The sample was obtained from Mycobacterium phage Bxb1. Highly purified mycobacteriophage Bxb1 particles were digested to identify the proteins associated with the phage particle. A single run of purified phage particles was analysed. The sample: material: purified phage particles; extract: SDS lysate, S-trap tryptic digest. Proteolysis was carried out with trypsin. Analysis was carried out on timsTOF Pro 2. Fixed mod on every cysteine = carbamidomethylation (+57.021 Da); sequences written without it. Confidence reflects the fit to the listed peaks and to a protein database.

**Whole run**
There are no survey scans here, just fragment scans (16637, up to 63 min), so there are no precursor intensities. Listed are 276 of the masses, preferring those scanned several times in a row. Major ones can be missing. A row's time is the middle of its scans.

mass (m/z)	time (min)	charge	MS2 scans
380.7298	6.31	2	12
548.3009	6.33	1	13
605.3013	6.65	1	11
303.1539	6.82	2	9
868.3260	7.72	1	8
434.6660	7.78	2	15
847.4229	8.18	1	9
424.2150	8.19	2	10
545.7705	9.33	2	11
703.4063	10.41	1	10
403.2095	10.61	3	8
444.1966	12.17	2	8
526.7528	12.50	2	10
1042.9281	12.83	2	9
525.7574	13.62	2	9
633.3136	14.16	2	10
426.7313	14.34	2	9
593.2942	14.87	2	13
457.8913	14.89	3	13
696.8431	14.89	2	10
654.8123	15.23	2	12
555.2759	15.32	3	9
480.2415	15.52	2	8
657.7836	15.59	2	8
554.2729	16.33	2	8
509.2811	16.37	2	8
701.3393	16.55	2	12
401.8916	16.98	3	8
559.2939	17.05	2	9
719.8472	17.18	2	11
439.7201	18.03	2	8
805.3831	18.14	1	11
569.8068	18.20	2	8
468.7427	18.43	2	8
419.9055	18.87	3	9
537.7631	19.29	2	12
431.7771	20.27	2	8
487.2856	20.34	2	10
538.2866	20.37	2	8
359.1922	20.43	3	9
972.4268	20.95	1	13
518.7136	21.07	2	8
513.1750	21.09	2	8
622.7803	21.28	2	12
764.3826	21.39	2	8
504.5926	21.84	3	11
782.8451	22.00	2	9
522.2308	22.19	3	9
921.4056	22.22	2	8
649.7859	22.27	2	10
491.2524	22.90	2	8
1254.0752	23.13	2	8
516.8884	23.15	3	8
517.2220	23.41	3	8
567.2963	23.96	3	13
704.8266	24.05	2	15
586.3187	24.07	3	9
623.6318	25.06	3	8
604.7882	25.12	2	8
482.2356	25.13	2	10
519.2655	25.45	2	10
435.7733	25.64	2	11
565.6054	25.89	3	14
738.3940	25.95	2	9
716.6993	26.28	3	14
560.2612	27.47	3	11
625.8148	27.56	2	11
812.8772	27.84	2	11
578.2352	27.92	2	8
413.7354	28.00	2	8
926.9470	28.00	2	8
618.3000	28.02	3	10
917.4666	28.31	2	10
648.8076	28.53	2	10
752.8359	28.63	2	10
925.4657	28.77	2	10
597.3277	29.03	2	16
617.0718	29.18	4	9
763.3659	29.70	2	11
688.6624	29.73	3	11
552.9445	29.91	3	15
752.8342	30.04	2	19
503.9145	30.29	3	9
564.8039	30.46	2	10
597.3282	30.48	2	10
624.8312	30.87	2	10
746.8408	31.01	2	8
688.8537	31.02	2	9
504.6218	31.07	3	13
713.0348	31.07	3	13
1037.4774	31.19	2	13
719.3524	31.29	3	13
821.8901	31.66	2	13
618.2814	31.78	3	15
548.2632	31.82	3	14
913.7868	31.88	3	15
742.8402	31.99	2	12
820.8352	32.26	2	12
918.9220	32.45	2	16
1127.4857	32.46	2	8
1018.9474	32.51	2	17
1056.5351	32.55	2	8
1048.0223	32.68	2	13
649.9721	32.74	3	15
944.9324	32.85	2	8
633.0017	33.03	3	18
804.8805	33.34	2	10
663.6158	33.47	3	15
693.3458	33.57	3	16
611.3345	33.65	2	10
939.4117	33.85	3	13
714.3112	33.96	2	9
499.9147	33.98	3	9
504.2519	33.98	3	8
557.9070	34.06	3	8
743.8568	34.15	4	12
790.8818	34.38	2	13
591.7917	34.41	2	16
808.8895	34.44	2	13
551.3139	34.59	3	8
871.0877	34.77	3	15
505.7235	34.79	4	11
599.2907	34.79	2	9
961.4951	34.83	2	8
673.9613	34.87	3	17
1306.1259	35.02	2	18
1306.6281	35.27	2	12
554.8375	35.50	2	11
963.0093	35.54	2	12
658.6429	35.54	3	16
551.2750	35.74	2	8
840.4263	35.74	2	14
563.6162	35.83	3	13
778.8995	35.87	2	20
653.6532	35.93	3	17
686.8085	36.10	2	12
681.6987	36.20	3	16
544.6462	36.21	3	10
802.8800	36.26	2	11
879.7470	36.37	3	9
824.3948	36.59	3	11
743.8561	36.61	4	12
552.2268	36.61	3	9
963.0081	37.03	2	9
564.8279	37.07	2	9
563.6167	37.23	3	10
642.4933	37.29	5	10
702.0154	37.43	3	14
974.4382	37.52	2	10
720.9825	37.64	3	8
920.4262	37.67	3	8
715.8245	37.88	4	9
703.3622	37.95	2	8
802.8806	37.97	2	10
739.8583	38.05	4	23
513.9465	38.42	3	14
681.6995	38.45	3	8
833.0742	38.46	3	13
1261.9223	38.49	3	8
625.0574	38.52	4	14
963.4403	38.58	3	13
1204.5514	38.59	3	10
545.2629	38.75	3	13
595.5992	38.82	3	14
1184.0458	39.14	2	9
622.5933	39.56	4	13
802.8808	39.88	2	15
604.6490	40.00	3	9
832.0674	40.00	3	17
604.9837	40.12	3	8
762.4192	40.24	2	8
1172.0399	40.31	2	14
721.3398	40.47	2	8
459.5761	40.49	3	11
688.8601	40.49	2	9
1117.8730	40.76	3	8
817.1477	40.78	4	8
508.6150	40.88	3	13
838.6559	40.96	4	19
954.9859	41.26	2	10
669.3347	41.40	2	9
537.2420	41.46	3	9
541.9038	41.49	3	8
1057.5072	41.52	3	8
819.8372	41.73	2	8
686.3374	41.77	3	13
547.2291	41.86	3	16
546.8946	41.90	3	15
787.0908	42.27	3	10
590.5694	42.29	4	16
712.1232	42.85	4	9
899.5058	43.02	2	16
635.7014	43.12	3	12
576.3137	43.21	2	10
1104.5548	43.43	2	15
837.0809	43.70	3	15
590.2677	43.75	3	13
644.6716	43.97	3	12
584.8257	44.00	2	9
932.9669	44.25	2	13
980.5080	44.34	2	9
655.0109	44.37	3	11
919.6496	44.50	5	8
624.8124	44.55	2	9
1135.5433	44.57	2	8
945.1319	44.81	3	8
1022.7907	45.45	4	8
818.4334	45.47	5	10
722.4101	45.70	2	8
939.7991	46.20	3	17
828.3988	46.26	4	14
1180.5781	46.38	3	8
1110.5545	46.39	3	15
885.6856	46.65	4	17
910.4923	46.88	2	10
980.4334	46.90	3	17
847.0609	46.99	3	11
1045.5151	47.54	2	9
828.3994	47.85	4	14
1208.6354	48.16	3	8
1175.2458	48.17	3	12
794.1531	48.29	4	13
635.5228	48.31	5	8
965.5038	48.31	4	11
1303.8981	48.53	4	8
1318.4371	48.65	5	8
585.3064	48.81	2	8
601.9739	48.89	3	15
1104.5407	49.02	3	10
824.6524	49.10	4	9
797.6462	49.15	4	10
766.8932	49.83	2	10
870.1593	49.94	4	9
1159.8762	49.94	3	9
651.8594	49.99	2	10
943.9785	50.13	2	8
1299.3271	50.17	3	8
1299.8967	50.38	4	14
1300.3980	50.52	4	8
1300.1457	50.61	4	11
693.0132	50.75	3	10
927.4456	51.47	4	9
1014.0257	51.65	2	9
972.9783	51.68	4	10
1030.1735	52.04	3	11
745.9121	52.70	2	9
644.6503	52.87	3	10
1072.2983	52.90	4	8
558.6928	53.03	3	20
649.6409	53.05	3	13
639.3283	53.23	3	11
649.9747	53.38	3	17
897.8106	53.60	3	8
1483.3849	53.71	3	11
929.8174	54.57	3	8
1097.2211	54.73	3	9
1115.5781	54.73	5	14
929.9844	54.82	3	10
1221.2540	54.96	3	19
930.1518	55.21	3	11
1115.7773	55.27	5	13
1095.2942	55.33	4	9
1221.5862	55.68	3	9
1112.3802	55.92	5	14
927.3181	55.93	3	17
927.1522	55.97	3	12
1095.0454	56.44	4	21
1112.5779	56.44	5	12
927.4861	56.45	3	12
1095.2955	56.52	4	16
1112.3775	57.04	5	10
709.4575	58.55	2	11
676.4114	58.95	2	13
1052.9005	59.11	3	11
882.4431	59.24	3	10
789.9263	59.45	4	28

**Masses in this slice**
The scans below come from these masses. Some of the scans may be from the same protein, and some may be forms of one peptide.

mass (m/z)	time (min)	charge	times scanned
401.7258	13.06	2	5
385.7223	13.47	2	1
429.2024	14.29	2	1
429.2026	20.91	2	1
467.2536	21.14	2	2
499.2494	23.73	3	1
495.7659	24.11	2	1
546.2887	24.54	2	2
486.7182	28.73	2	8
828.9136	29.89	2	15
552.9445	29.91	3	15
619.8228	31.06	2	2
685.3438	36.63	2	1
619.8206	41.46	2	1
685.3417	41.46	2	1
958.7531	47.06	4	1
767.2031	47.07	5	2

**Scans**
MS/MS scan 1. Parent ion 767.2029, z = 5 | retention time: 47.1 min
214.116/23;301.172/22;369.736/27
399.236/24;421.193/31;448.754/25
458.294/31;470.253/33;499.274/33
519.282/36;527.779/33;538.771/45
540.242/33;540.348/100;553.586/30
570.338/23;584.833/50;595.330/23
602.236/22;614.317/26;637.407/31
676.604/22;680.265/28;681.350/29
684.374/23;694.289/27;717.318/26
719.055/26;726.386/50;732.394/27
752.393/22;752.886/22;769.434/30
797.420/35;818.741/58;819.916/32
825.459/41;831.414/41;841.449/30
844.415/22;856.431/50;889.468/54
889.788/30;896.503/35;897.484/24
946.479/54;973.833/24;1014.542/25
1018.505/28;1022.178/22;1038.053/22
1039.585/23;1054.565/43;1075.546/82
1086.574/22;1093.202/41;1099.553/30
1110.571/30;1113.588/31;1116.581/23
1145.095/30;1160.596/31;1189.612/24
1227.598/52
Ions assigned:
- 421.193: int(PHW)
- 448.754: b9++
- 458.294: y4
- 499.274: b10++
- 519.282: b11-NH3++
- 527.779: b11++
- 540.348: b5
- 637.407: b6
- 694.289: int(PHWTGD)
- 825.459: b8
- 889.468: y8
- 896.503: b9
- 1018.505: y9
- 1022.178: y29+++
- 1054.565: b11
- 1075.546: y10
- 1086.574: b21++
Top hit: VAQKIPMGATGIVIPHWTGDVSAQWIGEGDMKPITK (high, 90%)

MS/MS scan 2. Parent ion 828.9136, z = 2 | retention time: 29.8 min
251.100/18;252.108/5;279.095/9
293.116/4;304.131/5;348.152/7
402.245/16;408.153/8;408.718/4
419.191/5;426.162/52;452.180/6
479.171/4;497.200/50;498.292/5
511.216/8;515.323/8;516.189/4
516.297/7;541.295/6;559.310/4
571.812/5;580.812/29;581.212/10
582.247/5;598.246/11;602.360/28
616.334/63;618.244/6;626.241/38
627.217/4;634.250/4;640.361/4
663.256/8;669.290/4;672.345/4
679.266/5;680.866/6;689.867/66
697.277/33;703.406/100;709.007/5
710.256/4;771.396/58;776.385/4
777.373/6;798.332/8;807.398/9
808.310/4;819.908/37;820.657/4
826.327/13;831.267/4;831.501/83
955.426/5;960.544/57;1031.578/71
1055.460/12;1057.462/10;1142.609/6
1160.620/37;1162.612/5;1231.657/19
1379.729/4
Ions assigned:
- 251.100: a2
- 279.095: b2
- 348.152: int(FAE)
- 402.245: y3
- 408.153: b3-H2O
- 419.191: int(FAEA)
- 426.162: b3
- 497.200: b4
- 511.216: int(YFAE)
- 515.323: y4
- 516.297: y9++
- 571.812: y10-H2O++
- 580.812: y10++
- 598.246: a5
- 602.360: y5
- 616.334: y11++
- 626.241: b5
- 679.266: b6-H2O
- 680.866: y12-H2O++
- 689.867: y12++
- 697.277: b6
- 703.406: y6
- 771.396: y13++
- 808.310: b7-H2O
- 819.908: precursor-H2O++
- 826.327: b7
- 831.501: y7
- 960.544: y8
- 1031.578: y9
- 1055.460: b9
- 1142.609: y10-H2O
- 1160.620: y10
- 1231.657: y11
Top hit: DYFAEAEKTSIVQR (very high, 99%)

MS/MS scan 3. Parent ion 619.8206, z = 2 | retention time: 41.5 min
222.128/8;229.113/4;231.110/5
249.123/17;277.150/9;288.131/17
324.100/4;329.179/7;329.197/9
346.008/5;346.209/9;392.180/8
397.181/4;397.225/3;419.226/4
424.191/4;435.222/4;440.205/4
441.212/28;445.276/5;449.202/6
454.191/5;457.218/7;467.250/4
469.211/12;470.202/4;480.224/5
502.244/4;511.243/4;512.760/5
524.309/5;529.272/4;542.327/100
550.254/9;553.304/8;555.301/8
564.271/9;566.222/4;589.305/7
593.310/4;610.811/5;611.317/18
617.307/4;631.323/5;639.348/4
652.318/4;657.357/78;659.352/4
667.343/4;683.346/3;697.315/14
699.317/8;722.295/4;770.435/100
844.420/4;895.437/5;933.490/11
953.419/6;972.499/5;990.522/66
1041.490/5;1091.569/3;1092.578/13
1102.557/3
Ions assigned:
- 231.110: b2-H2O
- 249.123: b2
- 288.131: b3-H2O
- 329.179: y6++
- 346.209: y3
- 392.180: int(YLD)
- 435.222: int(TGYL)
- 441.212: a4
- 445.276: y4
- 449.202: int(GYLD)
- 467.250: y8++
- 469.211: b4
- 542.327: y5
- 564.271: b5-H2O
- 610.811: precursor-H2O++
- 611.317: precursor-NH3++
- 639.348: y6-H2O
- 657.357: y6
- 697.315: b6
- 770.435: y7
- 933.490: y8
- 972.499: y9-H2O
- 990.522: y9
- 1091.569: y10
Top hit: FTGYLDPVQAK (very high, 99%)

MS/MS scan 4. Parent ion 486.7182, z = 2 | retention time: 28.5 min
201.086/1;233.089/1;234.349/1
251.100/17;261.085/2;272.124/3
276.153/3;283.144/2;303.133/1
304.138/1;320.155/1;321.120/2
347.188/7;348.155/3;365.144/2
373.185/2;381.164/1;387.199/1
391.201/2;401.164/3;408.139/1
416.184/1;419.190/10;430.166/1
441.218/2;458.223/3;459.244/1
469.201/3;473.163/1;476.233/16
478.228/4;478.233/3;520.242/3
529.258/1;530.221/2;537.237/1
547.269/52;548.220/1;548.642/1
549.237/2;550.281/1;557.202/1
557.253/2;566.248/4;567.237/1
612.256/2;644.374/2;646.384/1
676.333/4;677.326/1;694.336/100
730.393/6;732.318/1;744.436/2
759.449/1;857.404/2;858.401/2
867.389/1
Compared with scan 2, the neutral mass is about 684.39 Da lighter. Shifted by that mass: that scan's y8 to 276.153 (y2 here), y9 to 347.188 (y3 here), y10 to 476.233 (y4 here), y11 to 547.269 (y5 here).
Ions assigned:
- 201.086: int(AE)
- 251.100: a2
- 261.085: b2-H2O
- 272.124: int(AEA)
- 276.153: y2
- 347.188: y3
- 348.155: int(FAE)
- 401.164: int(AEAE)
- 419.190: int(FAEA)
- 458.223: y4-H2O
- 476.233: y4
- 529.258: y5-H2O
- 547.269: y5
- 676.333: y6-H2O
- 694.336: y6
- 857.404: y7
Top hit: DYFAEAEK (very high, 99%)

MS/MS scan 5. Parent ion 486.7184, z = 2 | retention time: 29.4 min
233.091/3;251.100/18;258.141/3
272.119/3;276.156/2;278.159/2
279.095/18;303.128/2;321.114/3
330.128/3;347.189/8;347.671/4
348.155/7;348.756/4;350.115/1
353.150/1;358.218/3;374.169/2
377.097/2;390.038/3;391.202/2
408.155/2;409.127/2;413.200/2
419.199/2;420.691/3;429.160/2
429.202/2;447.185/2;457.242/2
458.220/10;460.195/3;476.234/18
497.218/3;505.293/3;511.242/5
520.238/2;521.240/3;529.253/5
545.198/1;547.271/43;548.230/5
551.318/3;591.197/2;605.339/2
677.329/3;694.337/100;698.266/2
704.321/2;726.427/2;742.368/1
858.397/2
The same precursor as scan 4. Shared peaks include that scan's y2, y3, y4, y5 and y6.
Ions assigned:
- 251.100: a2
- 258.141: y2-H2O
- 276.156: y2
- 279.095: b2
- 330.128: int(EAE)
- 347.189: y3
- 347.671: y6++
- 348.155: int(FAE)
- 408.155: b3-H2O
- 420.691: y7-NH3++
- 429.202: y7++
- 458.220: y4-H2O
- 476.234: y4
- 529.253: y5-H2O
- 547.271: y5
- 694.337: y6
Top hit: DYFAEAEK (very high, 99%)

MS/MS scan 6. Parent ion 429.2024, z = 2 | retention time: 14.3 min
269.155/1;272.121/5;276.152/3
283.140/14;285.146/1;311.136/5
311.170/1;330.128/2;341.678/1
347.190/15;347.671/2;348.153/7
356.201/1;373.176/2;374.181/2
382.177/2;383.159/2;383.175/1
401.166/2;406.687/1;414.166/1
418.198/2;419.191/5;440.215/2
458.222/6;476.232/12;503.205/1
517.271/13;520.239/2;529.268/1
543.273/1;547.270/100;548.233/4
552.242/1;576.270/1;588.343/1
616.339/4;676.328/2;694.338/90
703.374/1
Compared with scan 4, this peptide measures about 115.03 Da lighter. Shared peaks include scan 4's y2, y3, y4, y5 and y6.
Ions assigned:
- 272.121: int(AEA)
- 276.152: y2
- 283.140: a2
- 311.136: b2
- 330.128: int(EAE)
- 347.190: y3
- 347.671: y6++
- 348.153: int(FAE)
- 382.177: b3
- 401.166: int(AEAE)
- 419.191: int(FAEA)
- 458.222: y4-H2O
- 476.232: y4
- 529.268: y5-H2O
- 547.270: y5
- 676.328: y6-H2O
- 694.338: y6
Top hit: YFAEAEK (very high, 99%)

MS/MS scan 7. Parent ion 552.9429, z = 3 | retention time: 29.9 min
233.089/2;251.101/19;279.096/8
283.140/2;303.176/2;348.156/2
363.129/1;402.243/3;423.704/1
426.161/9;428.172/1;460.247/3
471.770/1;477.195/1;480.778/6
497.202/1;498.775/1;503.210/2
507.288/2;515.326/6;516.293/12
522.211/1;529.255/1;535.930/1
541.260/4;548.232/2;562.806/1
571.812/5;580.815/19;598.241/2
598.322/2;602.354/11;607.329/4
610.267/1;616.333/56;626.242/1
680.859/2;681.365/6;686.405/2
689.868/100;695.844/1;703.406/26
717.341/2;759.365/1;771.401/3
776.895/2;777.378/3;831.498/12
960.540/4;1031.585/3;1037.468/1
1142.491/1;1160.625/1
Same neutral mass as scan 2, in a different charge state and at about the same time. Recurring here: scan 2's y8, y9, y9++, y10, y10++, y11++, y12++ and y13++.
Ions assigned:
- 251.101: a2
- 279.096: b2
- 303.176: y2
- 348.156: int(FAE)
- 402.243: y3
- 426.161: b3
- 460.247: y12+++
- 471.770: y8-H2O++
- 480.778: y8++
- 497.202: b4
- 507.288: y9-H2O++
- 515.326: y4
- 516.293: y9++
- 571.812: y10-H2O++
- 580.815: y10++
- 602.354: y5
- 607.329: y11-H2O++
- 616.333: y11++
- 626.242: b5
- 680.859: y12-H2O++
- 689.868: y12++
- 703.406: y6
- 771.401: y13++
- 831.498: y7
- 960.540: y8
- 1031.585: y9
- 1142.491: b10
- 1160.625: y10
Top hit: DYFAEAEKTSIVQR (very high, 99%)

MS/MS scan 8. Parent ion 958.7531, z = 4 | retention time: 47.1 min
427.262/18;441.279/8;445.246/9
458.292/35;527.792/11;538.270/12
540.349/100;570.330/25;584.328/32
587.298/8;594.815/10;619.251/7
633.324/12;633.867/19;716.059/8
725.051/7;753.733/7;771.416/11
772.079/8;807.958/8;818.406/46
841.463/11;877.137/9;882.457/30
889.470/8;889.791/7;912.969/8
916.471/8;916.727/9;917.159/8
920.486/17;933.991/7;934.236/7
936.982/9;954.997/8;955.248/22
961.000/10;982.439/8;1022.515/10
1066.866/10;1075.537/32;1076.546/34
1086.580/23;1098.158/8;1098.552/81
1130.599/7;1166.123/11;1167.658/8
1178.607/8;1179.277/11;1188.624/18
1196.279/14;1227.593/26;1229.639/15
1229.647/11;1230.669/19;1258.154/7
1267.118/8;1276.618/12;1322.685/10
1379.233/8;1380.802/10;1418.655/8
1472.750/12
The same neutral mass as scan 1, in a different charge state and at about the same time. Recurring here: that scan's b5, b11++, b21++, y4, y8 and y10.
Ions assigned:
- 427.262: b4
- 441.279: y4-NH3
- 445.246: y8++
- 458.292: y4
- 527.792: b11++
- 538.270: y10++
- 540.349: b5
- 584.328: b12++
- 587.298: y16+++
- 594.815: y11++
- 633.867: b13++
- 753.733: b22+++
- 818.406: y22+++
- 889.470: y8
- 1075.537: y10
- 1076.546: y10 M+1
- 1086.580: b21++
- 1167.658: b12
- 1178.607: y33+++
- 1188.624: y11
- 1229.647: b24++
- 1322.685: b25++
- 1379.233: b26++
Top hit: VAQKIPMGATGIVIPHWTGDVSAQWIGEGDMKPITK (high, 90%)

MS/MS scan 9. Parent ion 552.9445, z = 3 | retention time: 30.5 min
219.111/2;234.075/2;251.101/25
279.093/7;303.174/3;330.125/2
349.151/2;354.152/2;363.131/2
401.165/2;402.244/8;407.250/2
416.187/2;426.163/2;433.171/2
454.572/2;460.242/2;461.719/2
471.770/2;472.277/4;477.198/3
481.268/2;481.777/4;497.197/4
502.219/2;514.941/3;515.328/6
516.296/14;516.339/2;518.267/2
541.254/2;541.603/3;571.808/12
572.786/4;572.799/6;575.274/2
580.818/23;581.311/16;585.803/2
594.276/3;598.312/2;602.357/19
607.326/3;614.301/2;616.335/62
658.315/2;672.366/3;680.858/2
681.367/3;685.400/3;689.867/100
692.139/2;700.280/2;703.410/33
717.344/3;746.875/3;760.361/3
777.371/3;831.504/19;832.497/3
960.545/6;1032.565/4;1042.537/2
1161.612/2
The same neutral mass as scan 2, in a different charge state. Recurring here: that scan's y5, y6, y7, y8, y9++, y10++, y11++ and y12++.
Ions assigned:
- 219.111: int(FA)
- 251.101: a2
- 279.093: b2
- 303.174: y2
- 330.125: int(EAE)
- 401.165: int(AEAE)
- 402.244: y3
- 407.250: y7-H2O++
- 426.163: b3
- 471.770: y8-H2O++
- 497.197: b4
- 515.328: y4
- 516.296: y9++
- 571.808: y10-H2O++
- 580.818: y10++
- 602.357: y5
- 607.326: y11-H2O++
- 616.335: y11++
- 680.858: y12-H2O++
- 681.367: y12-NH3++
- 685.400: y6-H2O
- 689.867: y12++
- 703.410: y6
- 831.504: y7
- 960.545: y8
Top hit: DYFAEAEKTSIVQR (very high, 99%)

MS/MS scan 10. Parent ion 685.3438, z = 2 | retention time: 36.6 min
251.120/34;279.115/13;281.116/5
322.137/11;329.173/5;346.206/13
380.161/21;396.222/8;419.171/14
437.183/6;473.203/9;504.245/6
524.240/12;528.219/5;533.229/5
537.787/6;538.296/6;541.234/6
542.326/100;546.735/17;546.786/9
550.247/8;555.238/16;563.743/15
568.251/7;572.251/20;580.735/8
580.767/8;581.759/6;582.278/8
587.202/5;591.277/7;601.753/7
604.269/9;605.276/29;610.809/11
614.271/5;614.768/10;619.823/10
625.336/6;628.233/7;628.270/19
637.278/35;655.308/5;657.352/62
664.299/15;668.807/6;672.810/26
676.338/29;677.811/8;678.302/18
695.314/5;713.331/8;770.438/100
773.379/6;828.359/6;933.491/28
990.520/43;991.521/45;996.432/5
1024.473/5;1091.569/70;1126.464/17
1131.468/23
Relative to scan 3, the neutral mass is about 131.05 Da heavier. The peaks in common include that scan's y3, y5, y6, y7, y8, y9 and y10. Moved by the same mass: scan 3's b2 to 380.161 (b3 here), b6 to 828.359 (b7 here).
Ions assigned:
- 251.120: a2
- 279.115: b2
- 322.137: int(TGY)
- 346.206: y3
- 380.161: b3
- 396.222: int(PVQA)
- 419.171: b4-H2O
- 437.183: b4
- 542.326: y5
- 610.809: y11-H2O++
- 619.823: y11++
- 657.352: y6
- 676.338: precursor-H2O++
- 695.314: b6-H2O
- 713.331: b6
- 770.438: y7
- 828.359: b7
- 933.491: y8
- 990.520: y9
- 991.521: y9 M+1
- 1024.473: b9
- 1091.569: y10
Top hit: MFTGYLDPVQAK (very high, 99%)

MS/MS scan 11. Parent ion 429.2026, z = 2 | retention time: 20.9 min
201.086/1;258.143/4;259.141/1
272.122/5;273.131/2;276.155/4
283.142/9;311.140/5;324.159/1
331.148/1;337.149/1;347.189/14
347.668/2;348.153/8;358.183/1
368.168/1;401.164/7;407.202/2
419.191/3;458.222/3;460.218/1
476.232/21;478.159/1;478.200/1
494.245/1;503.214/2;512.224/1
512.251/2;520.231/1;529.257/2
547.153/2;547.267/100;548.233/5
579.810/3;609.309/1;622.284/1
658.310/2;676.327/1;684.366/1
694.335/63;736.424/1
The same precursor as scan 6, but 7 min later. The peaks in common include that scan's b2, y2, y3, y4, y5, y6 and y6++.
Ions assigned:
- 201.086: int(AE)
- 258.143: y2-H2O
- 272.122: int(AEA)
- 276.155: y2
- 283.142: a2
- 311.140: b2
- 347.189: y3
- 347.668: y6++
- 348.153: int(FAE)
- 401.164: int(AEAE)
- 419.191: int(FAEA)
- 458.222: y4-H2O
- 476.232: y4
- 529.257: y5-H2O
- 547.267: y5
- 676.327: y6-H2O
- 694.335: y6
Top hit: YFAEAEK (very high, 99%)

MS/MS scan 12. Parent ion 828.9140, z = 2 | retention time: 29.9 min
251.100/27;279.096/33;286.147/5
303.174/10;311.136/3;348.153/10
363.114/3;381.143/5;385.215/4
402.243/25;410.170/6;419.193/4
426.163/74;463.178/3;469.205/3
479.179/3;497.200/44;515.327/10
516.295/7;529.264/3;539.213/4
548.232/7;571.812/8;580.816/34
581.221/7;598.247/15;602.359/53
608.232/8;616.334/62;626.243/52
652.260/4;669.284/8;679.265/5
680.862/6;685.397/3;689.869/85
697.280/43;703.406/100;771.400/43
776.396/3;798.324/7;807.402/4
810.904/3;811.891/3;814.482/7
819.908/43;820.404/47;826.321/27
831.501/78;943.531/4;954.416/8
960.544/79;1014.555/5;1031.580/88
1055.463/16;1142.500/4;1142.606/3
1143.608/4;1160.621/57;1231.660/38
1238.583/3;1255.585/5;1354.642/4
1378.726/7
The same precursor as scan 2 and at about the same time. The peaks in common include that scan's y9, y9++, y10, y10++, y11, y11++, y12++ and y13++.
Ions assigned:
- 251.100: a2
- 279.096: b2
- 286.147: y2-NH3
- 303.174: y2
- 311.136: int(YF)
- 348.153: int(FAE)
- 385.215: y3-NH3
- 402.243: y3
- 419.193: int(FAEA)
- 426.163: b3
- 469.205: a4
- 497.200: b4
- 515.327: y4
- 516.295: y9++
- 571.812: y10-H2O++
- 580.816: y10++
- 598.247: a5
- 602.359: y5
- 608.232: b5-H2O
- 616.334: y11++
- 626.243: b5
- 669.284: a6
- 679.265: b6-H2O
- 680.862: y12-H2O++
- 685.397: y6-H2O
- 689.869: y12++
- 697.280: b6
- 703.406: y6
- 771.400: y13++
- 798.324: a7
- 814.482: y7-NH3
- 819.908: precursor-H2O++
- 820.404: precursor-NH3++
- 826.321: b7
- 831.501: y7
- 954.416: b8
- 960.544: y8
- 1014.555: y9-NH3
- 1031.580: y9
- 1055.463: b9
- 1142.500: b10
- 1142.606: y10-H2O
- 1143.608: y10-H2O M+1
- 1160.621: y10
- 1231.660: y11
- 1255.585: b11
- 1354.642: b12
- 1378.726: y12
Top hit: DYFAEAEKTSIVQR (very high, 99%)

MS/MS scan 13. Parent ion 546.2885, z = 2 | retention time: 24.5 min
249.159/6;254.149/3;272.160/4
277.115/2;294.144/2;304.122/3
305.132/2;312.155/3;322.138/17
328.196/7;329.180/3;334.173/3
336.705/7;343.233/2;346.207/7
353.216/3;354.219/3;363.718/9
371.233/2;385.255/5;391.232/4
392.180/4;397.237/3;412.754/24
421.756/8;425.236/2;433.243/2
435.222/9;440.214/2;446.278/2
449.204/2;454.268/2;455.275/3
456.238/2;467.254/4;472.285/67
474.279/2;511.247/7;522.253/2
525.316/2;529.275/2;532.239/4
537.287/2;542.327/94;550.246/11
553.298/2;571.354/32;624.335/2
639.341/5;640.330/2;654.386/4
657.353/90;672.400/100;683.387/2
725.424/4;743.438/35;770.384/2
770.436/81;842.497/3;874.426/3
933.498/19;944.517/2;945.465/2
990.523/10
Compared with scan 3, this peptide measures about 147.06 Da lighter. Shared peaks include that scan's y3, y5, y6, y6++, y7, y8, y8++ and y9. Shifted by that mass: that scan's b4 to 322.138 (b3 here), b6 to 550.246 (b5 here).
Ions assigned:
- 294.144: a3
- 312.155: int(DPV)
- 322.138: b3
- 328.196: y3-H2O
- 329.180: y6++
- 334.173: int(GYL)
- 346.207: y3
- 392.180: int(YLD)
- 425.236: int(LDPV)
- 435.222: b4
- 440.214: int(DPVQ)
- 449.204: int(GYLD)
- 467.254: y8++
- 522.253: a5
- 532.239: b5-H2O
- 537.287: precursor-H2O++
- 542.327: y5
- 550.246: b5
- 639.341: y6-H2O
- 640.330: y6-NH3
- 657.353: y6
- 770.436: y7
- 874.426: b8
- 933.498: y8
- 945.465: b9
- 990.523: y9
Top hit: TGYLDPVQAK (very high, 99%)

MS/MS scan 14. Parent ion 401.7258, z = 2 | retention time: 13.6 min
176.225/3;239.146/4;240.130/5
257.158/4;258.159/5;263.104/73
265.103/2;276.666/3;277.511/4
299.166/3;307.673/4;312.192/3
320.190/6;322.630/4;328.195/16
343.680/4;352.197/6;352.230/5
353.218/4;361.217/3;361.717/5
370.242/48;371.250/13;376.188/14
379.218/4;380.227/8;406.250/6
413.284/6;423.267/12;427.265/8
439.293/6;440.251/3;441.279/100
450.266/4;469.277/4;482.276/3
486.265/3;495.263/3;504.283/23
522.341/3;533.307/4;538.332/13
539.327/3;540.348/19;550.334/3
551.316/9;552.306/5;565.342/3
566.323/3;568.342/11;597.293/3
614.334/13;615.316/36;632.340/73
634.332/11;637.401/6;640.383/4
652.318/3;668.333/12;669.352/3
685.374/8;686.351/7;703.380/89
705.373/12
Ions assigned:
- 257.158: int(QK)
- 263.104: y2
- 299.166: b3
- 312.192: y3-CH4SO
- 328.195: int(AQK)
- 343.680: y6-NH3++
- 352.197: y6++
- 370.242: int(QKI)
- 376.188: y3
- 427.265: b4
- 441.279: int(AQKI)
- 504.283: y4
- 522.341: b5-H2O
- 540.348: b5
- 568.342: y5-CH4SO
- 615.316: y5-NH3
- 632.340: y5
- 637.401: b6
- 686.351: y6-NH3
- 703.380: y6
Top hit: VAQKIPM(+15.99) (very high, 99%)

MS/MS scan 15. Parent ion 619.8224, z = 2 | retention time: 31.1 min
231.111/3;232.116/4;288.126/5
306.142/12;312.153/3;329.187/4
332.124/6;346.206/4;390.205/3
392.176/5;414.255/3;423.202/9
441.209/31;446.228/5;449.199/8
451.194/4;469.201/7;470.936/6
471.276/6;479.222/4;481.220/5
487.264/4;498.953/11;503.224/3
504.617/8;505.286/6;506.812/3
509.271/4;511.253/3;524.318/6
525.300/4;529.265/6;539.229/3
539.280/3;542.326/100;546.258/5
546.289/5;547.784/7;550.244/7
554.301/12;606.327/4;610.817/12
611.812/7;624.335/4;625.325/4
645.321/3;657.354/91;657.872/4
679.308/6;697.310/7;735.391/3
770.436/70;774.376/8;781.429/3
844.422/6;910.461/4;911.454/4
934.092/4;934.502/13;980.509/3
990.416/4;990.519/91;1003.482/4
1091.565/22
The same precursor as scan 3, but 10 min earlier. Recurring here: scan 3's b4, b6, y3, y5, y6, y7, y9 and y10.
Ions assigned:
- 231.111: b2-H2O
- 306.142: b3
- 312.153: int(DPV)
- 346.206: y3
- 392.176: int(YLD)
- 441.209: a4
- 449.199: int(GYLD)
- 451.194: b4-H2O
- 469.201: b4
- 525.300: y5-NH3
- 542.326: y5
- 546.289: y10++
- 610.817: precursor-H2O++
- 657.354: y6
- 679.308: b6-H2O
- 697.310: b6
- 770.436: y7
- 990.519: y9
- 1003.482: b9-H2O
- 1091.565: y10
Top hit: FTGYLDPVQAK (very high, 99%)

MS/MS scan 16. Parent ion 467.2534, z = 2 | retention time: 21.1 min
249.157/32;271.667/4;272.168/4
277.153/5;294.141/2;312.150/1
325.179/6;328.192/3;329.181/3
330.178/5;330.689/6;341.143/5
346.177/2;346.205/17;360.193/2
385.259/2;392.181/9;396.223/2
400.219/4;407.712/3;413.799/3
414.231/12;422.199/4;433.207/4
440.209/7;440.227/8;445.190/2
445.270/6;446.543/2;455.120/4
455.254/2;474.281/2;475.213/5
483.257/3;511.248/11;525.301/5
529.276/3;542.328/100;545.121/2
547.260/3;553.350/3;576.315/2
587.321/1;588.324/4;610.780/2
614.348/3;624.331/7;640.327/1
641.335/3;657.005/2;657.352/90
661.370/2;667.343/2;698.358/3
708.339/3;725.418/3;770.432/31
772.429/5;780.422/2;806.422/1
Against scan 13, this peptide measures about 158.07 Da lighter. The peaks in common include scan 13's y3, y5, y6, y6++ and y7. Shifted by that mass: scan 13's b4 to 277.153 (b2 here), b5 to 392.181 (b3 here).
Ions assigned:
- 249.157: a2
- 271.667: y5++
- 277.153: b2
- 329.181: y6++
- 346.205: y3
- 392.181: b3
- 396.223: int(PVQA)
- 440.209: int(DPVQ)
- 445.270: y4
- 525.301: y5-NH3
- 542.328: y5
- 640.327: y6-NH3
- 657.352: y6
- 698.358: b6-H2O
- 770.432: y7
Top hit: YLDPVQAK (very high, 99%)

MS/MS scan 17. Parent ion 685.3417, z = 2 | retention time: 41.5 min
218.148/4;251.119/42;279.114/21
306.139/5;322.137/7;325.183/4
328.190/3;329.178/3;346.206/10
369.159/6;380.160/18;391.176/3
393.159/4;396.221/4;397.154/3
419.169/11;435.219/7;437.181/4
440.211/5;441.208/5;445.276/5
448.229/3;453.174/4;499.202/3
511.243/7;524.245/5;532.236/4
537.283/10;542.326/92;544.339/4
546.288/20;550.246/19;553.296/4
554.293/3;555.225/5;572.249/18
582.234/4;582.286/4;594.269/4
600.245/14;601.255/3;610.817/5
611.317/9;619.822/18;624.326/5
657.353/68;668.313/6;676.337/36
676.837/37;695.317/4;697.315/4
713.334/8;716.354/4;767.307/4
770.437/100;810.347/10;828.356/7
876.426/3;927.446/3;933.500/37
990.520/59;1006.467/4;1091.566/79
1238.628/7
Same precursor as scan 10, but 5 min later. Recurring here: scan 10's y3, y5, y6, y7, y8, y9, y10 and y11++.
Ions assigned:
- 218.148: y2
- 251.119: a2
- 279.114: b2
- 322.137: int(TGY)
- 325.183: int(PVQ)
- 329.178: y6++
- 346.206: y3
- 380.160: b3
- 396.221: int(PVQA)
- 419.169: b4-H2O
- 435.219: int(TGYL)
- 437.181: b4
- 440.211: int(DPVQ)
- 445.276: y4
- 537.283: y10-H2O++
- 542.326: y5
- 546.288: y10++
- 572.249: a5
- 582.234: b5-H2O
- 600.245: b5
- 610.817: y11-H2O++
- 619.822: y11++
- 657.353: y6
- 676.337: precursor-H2O++
- 676.837: precursor-H2O++ M+1
- 695.317: b6-H2O
- 713.334: b6
- 770.437: y7
- 810.347: b7-H2O
- 828.356: b7
- 933.500: y8
- 990.520: y9
- 1006.467: b9-H2O
- 1091.566: y10
- 1238.628: y11
Top hit: MFTGYLDPVQAK (very high, 99%)

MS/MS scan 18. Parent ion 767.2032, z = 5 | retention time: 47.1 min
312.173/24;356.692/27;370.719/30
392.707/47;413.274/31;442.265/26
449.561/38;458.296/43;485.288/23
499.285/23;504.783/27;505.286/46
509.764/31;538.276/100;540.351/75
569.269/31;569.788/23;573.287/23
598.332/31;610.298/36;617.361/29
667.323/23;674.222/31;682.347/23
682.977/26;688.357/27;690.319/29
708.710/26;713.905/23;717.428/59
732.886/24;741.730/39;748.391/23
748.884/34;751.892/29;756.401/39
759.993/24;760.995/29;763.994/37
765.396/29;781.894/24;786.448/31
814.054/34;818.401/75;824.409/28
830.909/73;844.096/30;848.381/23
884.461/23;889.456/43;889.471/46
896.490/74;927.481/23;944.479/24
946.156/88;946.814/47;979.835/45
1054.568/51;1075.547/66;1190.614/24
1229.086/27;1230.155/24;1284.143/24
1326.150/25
The same precursor as scan 1 and at about the same time. The peaks in common include that scan's b5, b9, b10++, b11, y4, y8 and y10.
Ions assigned:
- 458.296: y4
- 499.285: b10++
- 509.764: y9++
- 538.276: y10++
- 540.351: b5
- 717.428: y6
- 751.892: y13++
- 818.401: y22+++
- 830.909: y15++
- 889.471: y8
- 896.490: b9
- 1054.568: b11
- 1075.547: y10
Top hit: VAQKIPMGATGIVIPHWTGDVSAQWIGEGDMKPITK (high, 90%)

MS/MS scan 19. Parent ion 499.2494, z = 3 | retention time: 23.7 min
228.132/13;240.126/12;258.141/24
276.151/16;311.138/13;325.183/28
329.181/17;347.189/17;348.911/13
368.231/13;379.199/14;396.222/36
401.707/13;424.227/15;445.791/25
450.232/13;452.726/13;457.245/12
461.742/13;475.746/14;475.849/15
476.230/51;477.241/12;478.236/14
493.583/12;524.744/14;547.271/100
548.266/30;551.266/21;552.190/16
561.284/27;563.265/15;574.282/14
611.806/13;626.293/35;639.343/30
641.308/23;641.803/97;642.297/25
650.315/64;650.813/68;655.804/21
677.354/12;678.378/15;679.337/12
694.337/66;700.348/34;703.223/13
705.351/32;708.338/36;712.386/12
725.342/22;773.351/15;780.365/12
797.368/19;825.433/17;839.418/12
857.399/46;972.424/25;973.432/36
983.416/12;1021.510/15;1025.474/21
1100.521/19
Compared with scan 5, the neutral mass is about 523.30 Da heavier. The peaks in common include that scan's y2, y3, y4, y5 and y6.
Ions assigned:
- 228.132: int(VQ)
- 258.141: y2-H2O
- 276.151: y2
- 311.138: int(YF)
- 325.183: b3
- 329.181: y3-H2O
- 347.189: y3
- 379.199: b4-NH3
- 396.222: b4
- 401.707: b7++
- 476.230: y4
- 547.271: y5
- 639.343: b6
- 641.308: y11-H2O++
- 641.803: y11-NH3++
- 650.315: y11++
- 650.813: y11++ M+1
- 694.337: y6
- 857.399: y7
- 972.424: y8
- 1100.521: y9
Top hit: PVQAKDYFAEAEK (very high, 99%)

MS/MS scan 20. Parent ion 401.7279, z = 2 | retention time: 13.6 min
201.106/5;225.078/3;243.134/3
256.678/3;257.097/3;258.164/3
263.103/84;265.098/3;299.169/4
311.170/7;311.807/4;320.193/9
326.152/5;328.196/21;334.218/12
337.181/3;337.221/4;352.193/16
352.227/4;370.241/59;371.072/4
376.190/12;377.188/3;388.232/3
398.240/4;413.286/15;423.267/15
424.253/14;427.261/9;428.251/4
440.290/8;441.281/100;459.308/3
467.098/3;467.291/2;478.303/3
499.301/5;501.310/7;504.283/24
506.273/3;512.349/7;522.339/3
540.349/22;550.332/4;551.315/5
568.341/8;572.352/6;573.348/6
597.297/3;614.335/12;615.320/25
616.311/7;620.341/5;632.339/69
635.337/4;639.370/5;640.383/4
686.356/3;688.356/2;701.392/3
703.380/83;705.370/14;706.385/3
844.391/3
Same precursor as scan 14 and at about the same time. Shared peaks include that scan's b4, b5, y2, y3, y4, y5, y6 and y6++.
Ions assigned:
- 263.103: y2
- 299.169: b3
- 320.193: y6-CH4SO++
- 328.196: int(AQK)
- 352.193: y6++
- 370.241: int(QKI)
- 376.190: y3
- 427.261: b4
- 441.281: int(AQKI)
- 504.283: y4
- 522.339: b5-H2O
- 540.349: b5
- 568.341: y5-CH4SO
- 615.320: y5-NH3
- 632.339: y5
- 686.356: y6-NH3
- 703.380: y6
Top hit: VAQKIPM(+15.99) (very high, 99%)

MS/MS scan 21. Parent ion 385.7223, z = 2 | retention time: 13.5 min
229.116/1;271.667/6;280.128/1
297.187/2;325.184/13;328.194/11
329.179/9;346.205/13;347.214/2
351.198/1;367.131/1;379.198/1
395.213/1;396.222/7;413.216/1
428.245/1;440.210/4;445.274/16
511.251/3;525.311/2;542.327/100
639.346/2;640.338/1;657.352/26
Relative to scan 16, the neutral mass is about 163.06 Da lighter. The peaks in common include that scan's y3, y4, y5, y5++, y6 and y6++. Shifted by that mass: that scan's b3 to 229.116 (b2 here).
Ions assigned:
- 229.116: b2
- 271.667: y5++
- 325.184: int(PVQ)
- 328.194: y3-H2O
- 329.179: y6++
- 346.205: y3
- 396.222: int(PVQA)
- 428.245: y4-NH3
- 440.210: int(DPVQ)
- 445.274: y4
- 542.327: y5
- 639.346: y6-H2O
- 657.352: y6
Top hit: LDPVQAK (very high, 98%)

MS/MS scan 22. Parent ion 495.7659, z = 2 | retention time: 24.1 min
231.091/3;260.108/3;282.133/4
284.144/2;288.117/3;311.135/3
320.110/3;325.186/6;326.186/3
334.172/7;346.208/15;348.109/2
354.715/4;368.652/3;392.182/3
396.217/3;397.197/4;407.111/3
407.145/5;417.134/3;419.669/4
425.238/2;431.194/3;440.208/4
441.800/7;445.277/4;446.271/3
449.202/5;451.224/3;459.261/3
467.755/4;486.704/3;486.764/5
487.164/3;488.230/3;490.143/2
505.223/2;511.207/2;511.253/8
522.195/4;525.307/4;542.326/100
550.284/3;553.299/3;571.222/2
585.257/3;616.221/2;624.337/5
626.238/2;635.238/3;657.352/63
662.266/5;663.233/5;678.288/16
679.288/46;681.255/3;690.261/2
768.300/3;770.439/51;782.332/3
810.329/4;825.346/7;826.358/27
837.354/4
Compared with scan 16, this peptide measures about 57.02 Da heavier. Shared peaks include scan 16's y3, y4, y5, y6 and y7. Moved by the same mass: that scan's b2 to 334.172 (b3 here), b3 to 449.202 (b4 here).
Ions assigned:
- 325.186: int(PVQ)
- 334.172: b3
- 346.208: y3
- 392.182: int(YLD)
- 425.238: int(LDPV)
- 431.194: b4-H2O
- 445.277: y4
- 449.202: b4
- 486.764: precursor-H2O++
- 525.307: y5-NH3
- 542.326: y5
- 657.352: y6
- 770.439: y7
Top hit: GYLDPVQAK (very high, 99%)

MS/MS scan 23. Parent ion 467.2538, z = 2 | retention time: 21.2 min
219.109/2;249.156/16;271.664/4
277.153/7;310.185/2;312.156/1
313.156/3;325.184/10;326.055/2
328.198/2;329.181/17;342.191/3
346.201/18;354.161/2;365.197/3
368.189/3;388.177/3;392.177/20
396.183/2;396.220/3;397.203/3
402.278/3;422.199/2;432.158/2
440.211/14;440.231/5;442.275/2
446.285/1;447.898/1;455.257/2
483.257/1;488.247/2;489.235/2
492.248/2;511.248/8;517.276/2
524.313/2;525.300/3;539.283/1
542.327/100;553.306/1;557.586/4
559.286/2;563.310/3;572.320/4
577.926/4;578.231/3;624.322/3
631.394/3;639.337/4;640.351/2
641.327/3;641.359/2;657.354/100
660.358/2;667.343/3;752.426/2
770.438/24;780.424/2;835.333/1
The same precursor as scan 16 and at about the same time. Shared peaks include scan 16's b2, b3, y5, y5++, y6, y6++ and y7.
Ions assigned:
- 249.156: a2
- 271.664: y5++
- 277.153: b2
- 312.156: int(DPV)
- 325.184: int(PVQ)
- 328.198: y3-H2O
- 329.181: y6++
- 392.177: b3
- 396.220: int(PVQA)
- 440.211: int(DPVQ)
- 489.235: b4
- 525.300: y5-NH3
- 542.327: y5
- 639.337: y6-H2O
- 657.354: y6
- 752.426: y7-H2O
- 770.438: y7
Top hit: YLDPVQAK (high, 95%)

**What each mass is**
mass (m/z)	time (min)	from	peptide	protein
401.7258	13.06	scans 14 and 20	VAQKIPM(+15.99)	Major capsid protein (Q9B0A7)
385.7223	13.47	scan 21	LDPVQAK	Major capsid protein (Q9B0A7)
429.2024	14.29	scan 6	YFAEAEK	Major capsid protein (Q9B0A7)
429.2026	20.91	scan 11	YFAEAEK	Major capsid protein (Q9B0A7)
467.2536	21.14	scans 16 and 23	YLDPVQAK	Major capsid protein (Q9B0A7)
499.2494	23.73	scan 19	PVQAKDYFAEAEK	Major capsid protein (Q9B0A7)
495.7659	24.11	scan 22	GYLDPVQAK	Major capsid protein (Q9B0A7)
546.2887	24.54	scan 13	TGYLDPVQAK	Major capsid protein (Q9B0A7)
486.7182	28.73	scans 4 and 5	DYFAEAEK	Major capsid protein (Q9B0A7)
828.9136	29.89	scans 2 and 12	DYFAEAEKTSIVQR	Major capsid protein (Q9B0A7)
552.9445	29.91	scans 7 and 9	DYFAEAEKTSIVQR	Major capsid protein (Q9B0A7)
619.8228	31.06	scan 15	FTGYLDPVQAK	Major capsid protein (Q9B0A7)
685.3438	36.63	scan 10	MFTGYLDPVQAK	Major capsid protein (Q9B0A7)
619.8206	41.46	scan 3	FTGYLDPVQAK	Major capsid protein (Q9B0A7)
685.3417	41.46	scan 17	MFTGYLDPVQAK	Major capsid protein (Q9B0A7)
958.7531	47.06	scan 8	VAQKIPMGATGIVIPHWTGDVSAQWIGEGDMKPITK	Major capsid protein (Q9B0A7)
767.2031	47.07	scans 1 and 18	VAQKIPMGATGIVIPHWTGDVSAQWIGEGDMKPITK	Major capsid protein (Q9B0A7)

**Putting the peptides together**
- Scans 1, 2, 3, 4, 5, 6, 7, 8, 9, 10, 11, 12, 13, 14, 15, 16, 17, 18, 19, 20, 21, 22 and 23: 12 peptides of Major capsid protein (14, Q9B0A7). These scans cover residues 17-78 of its 397 residues.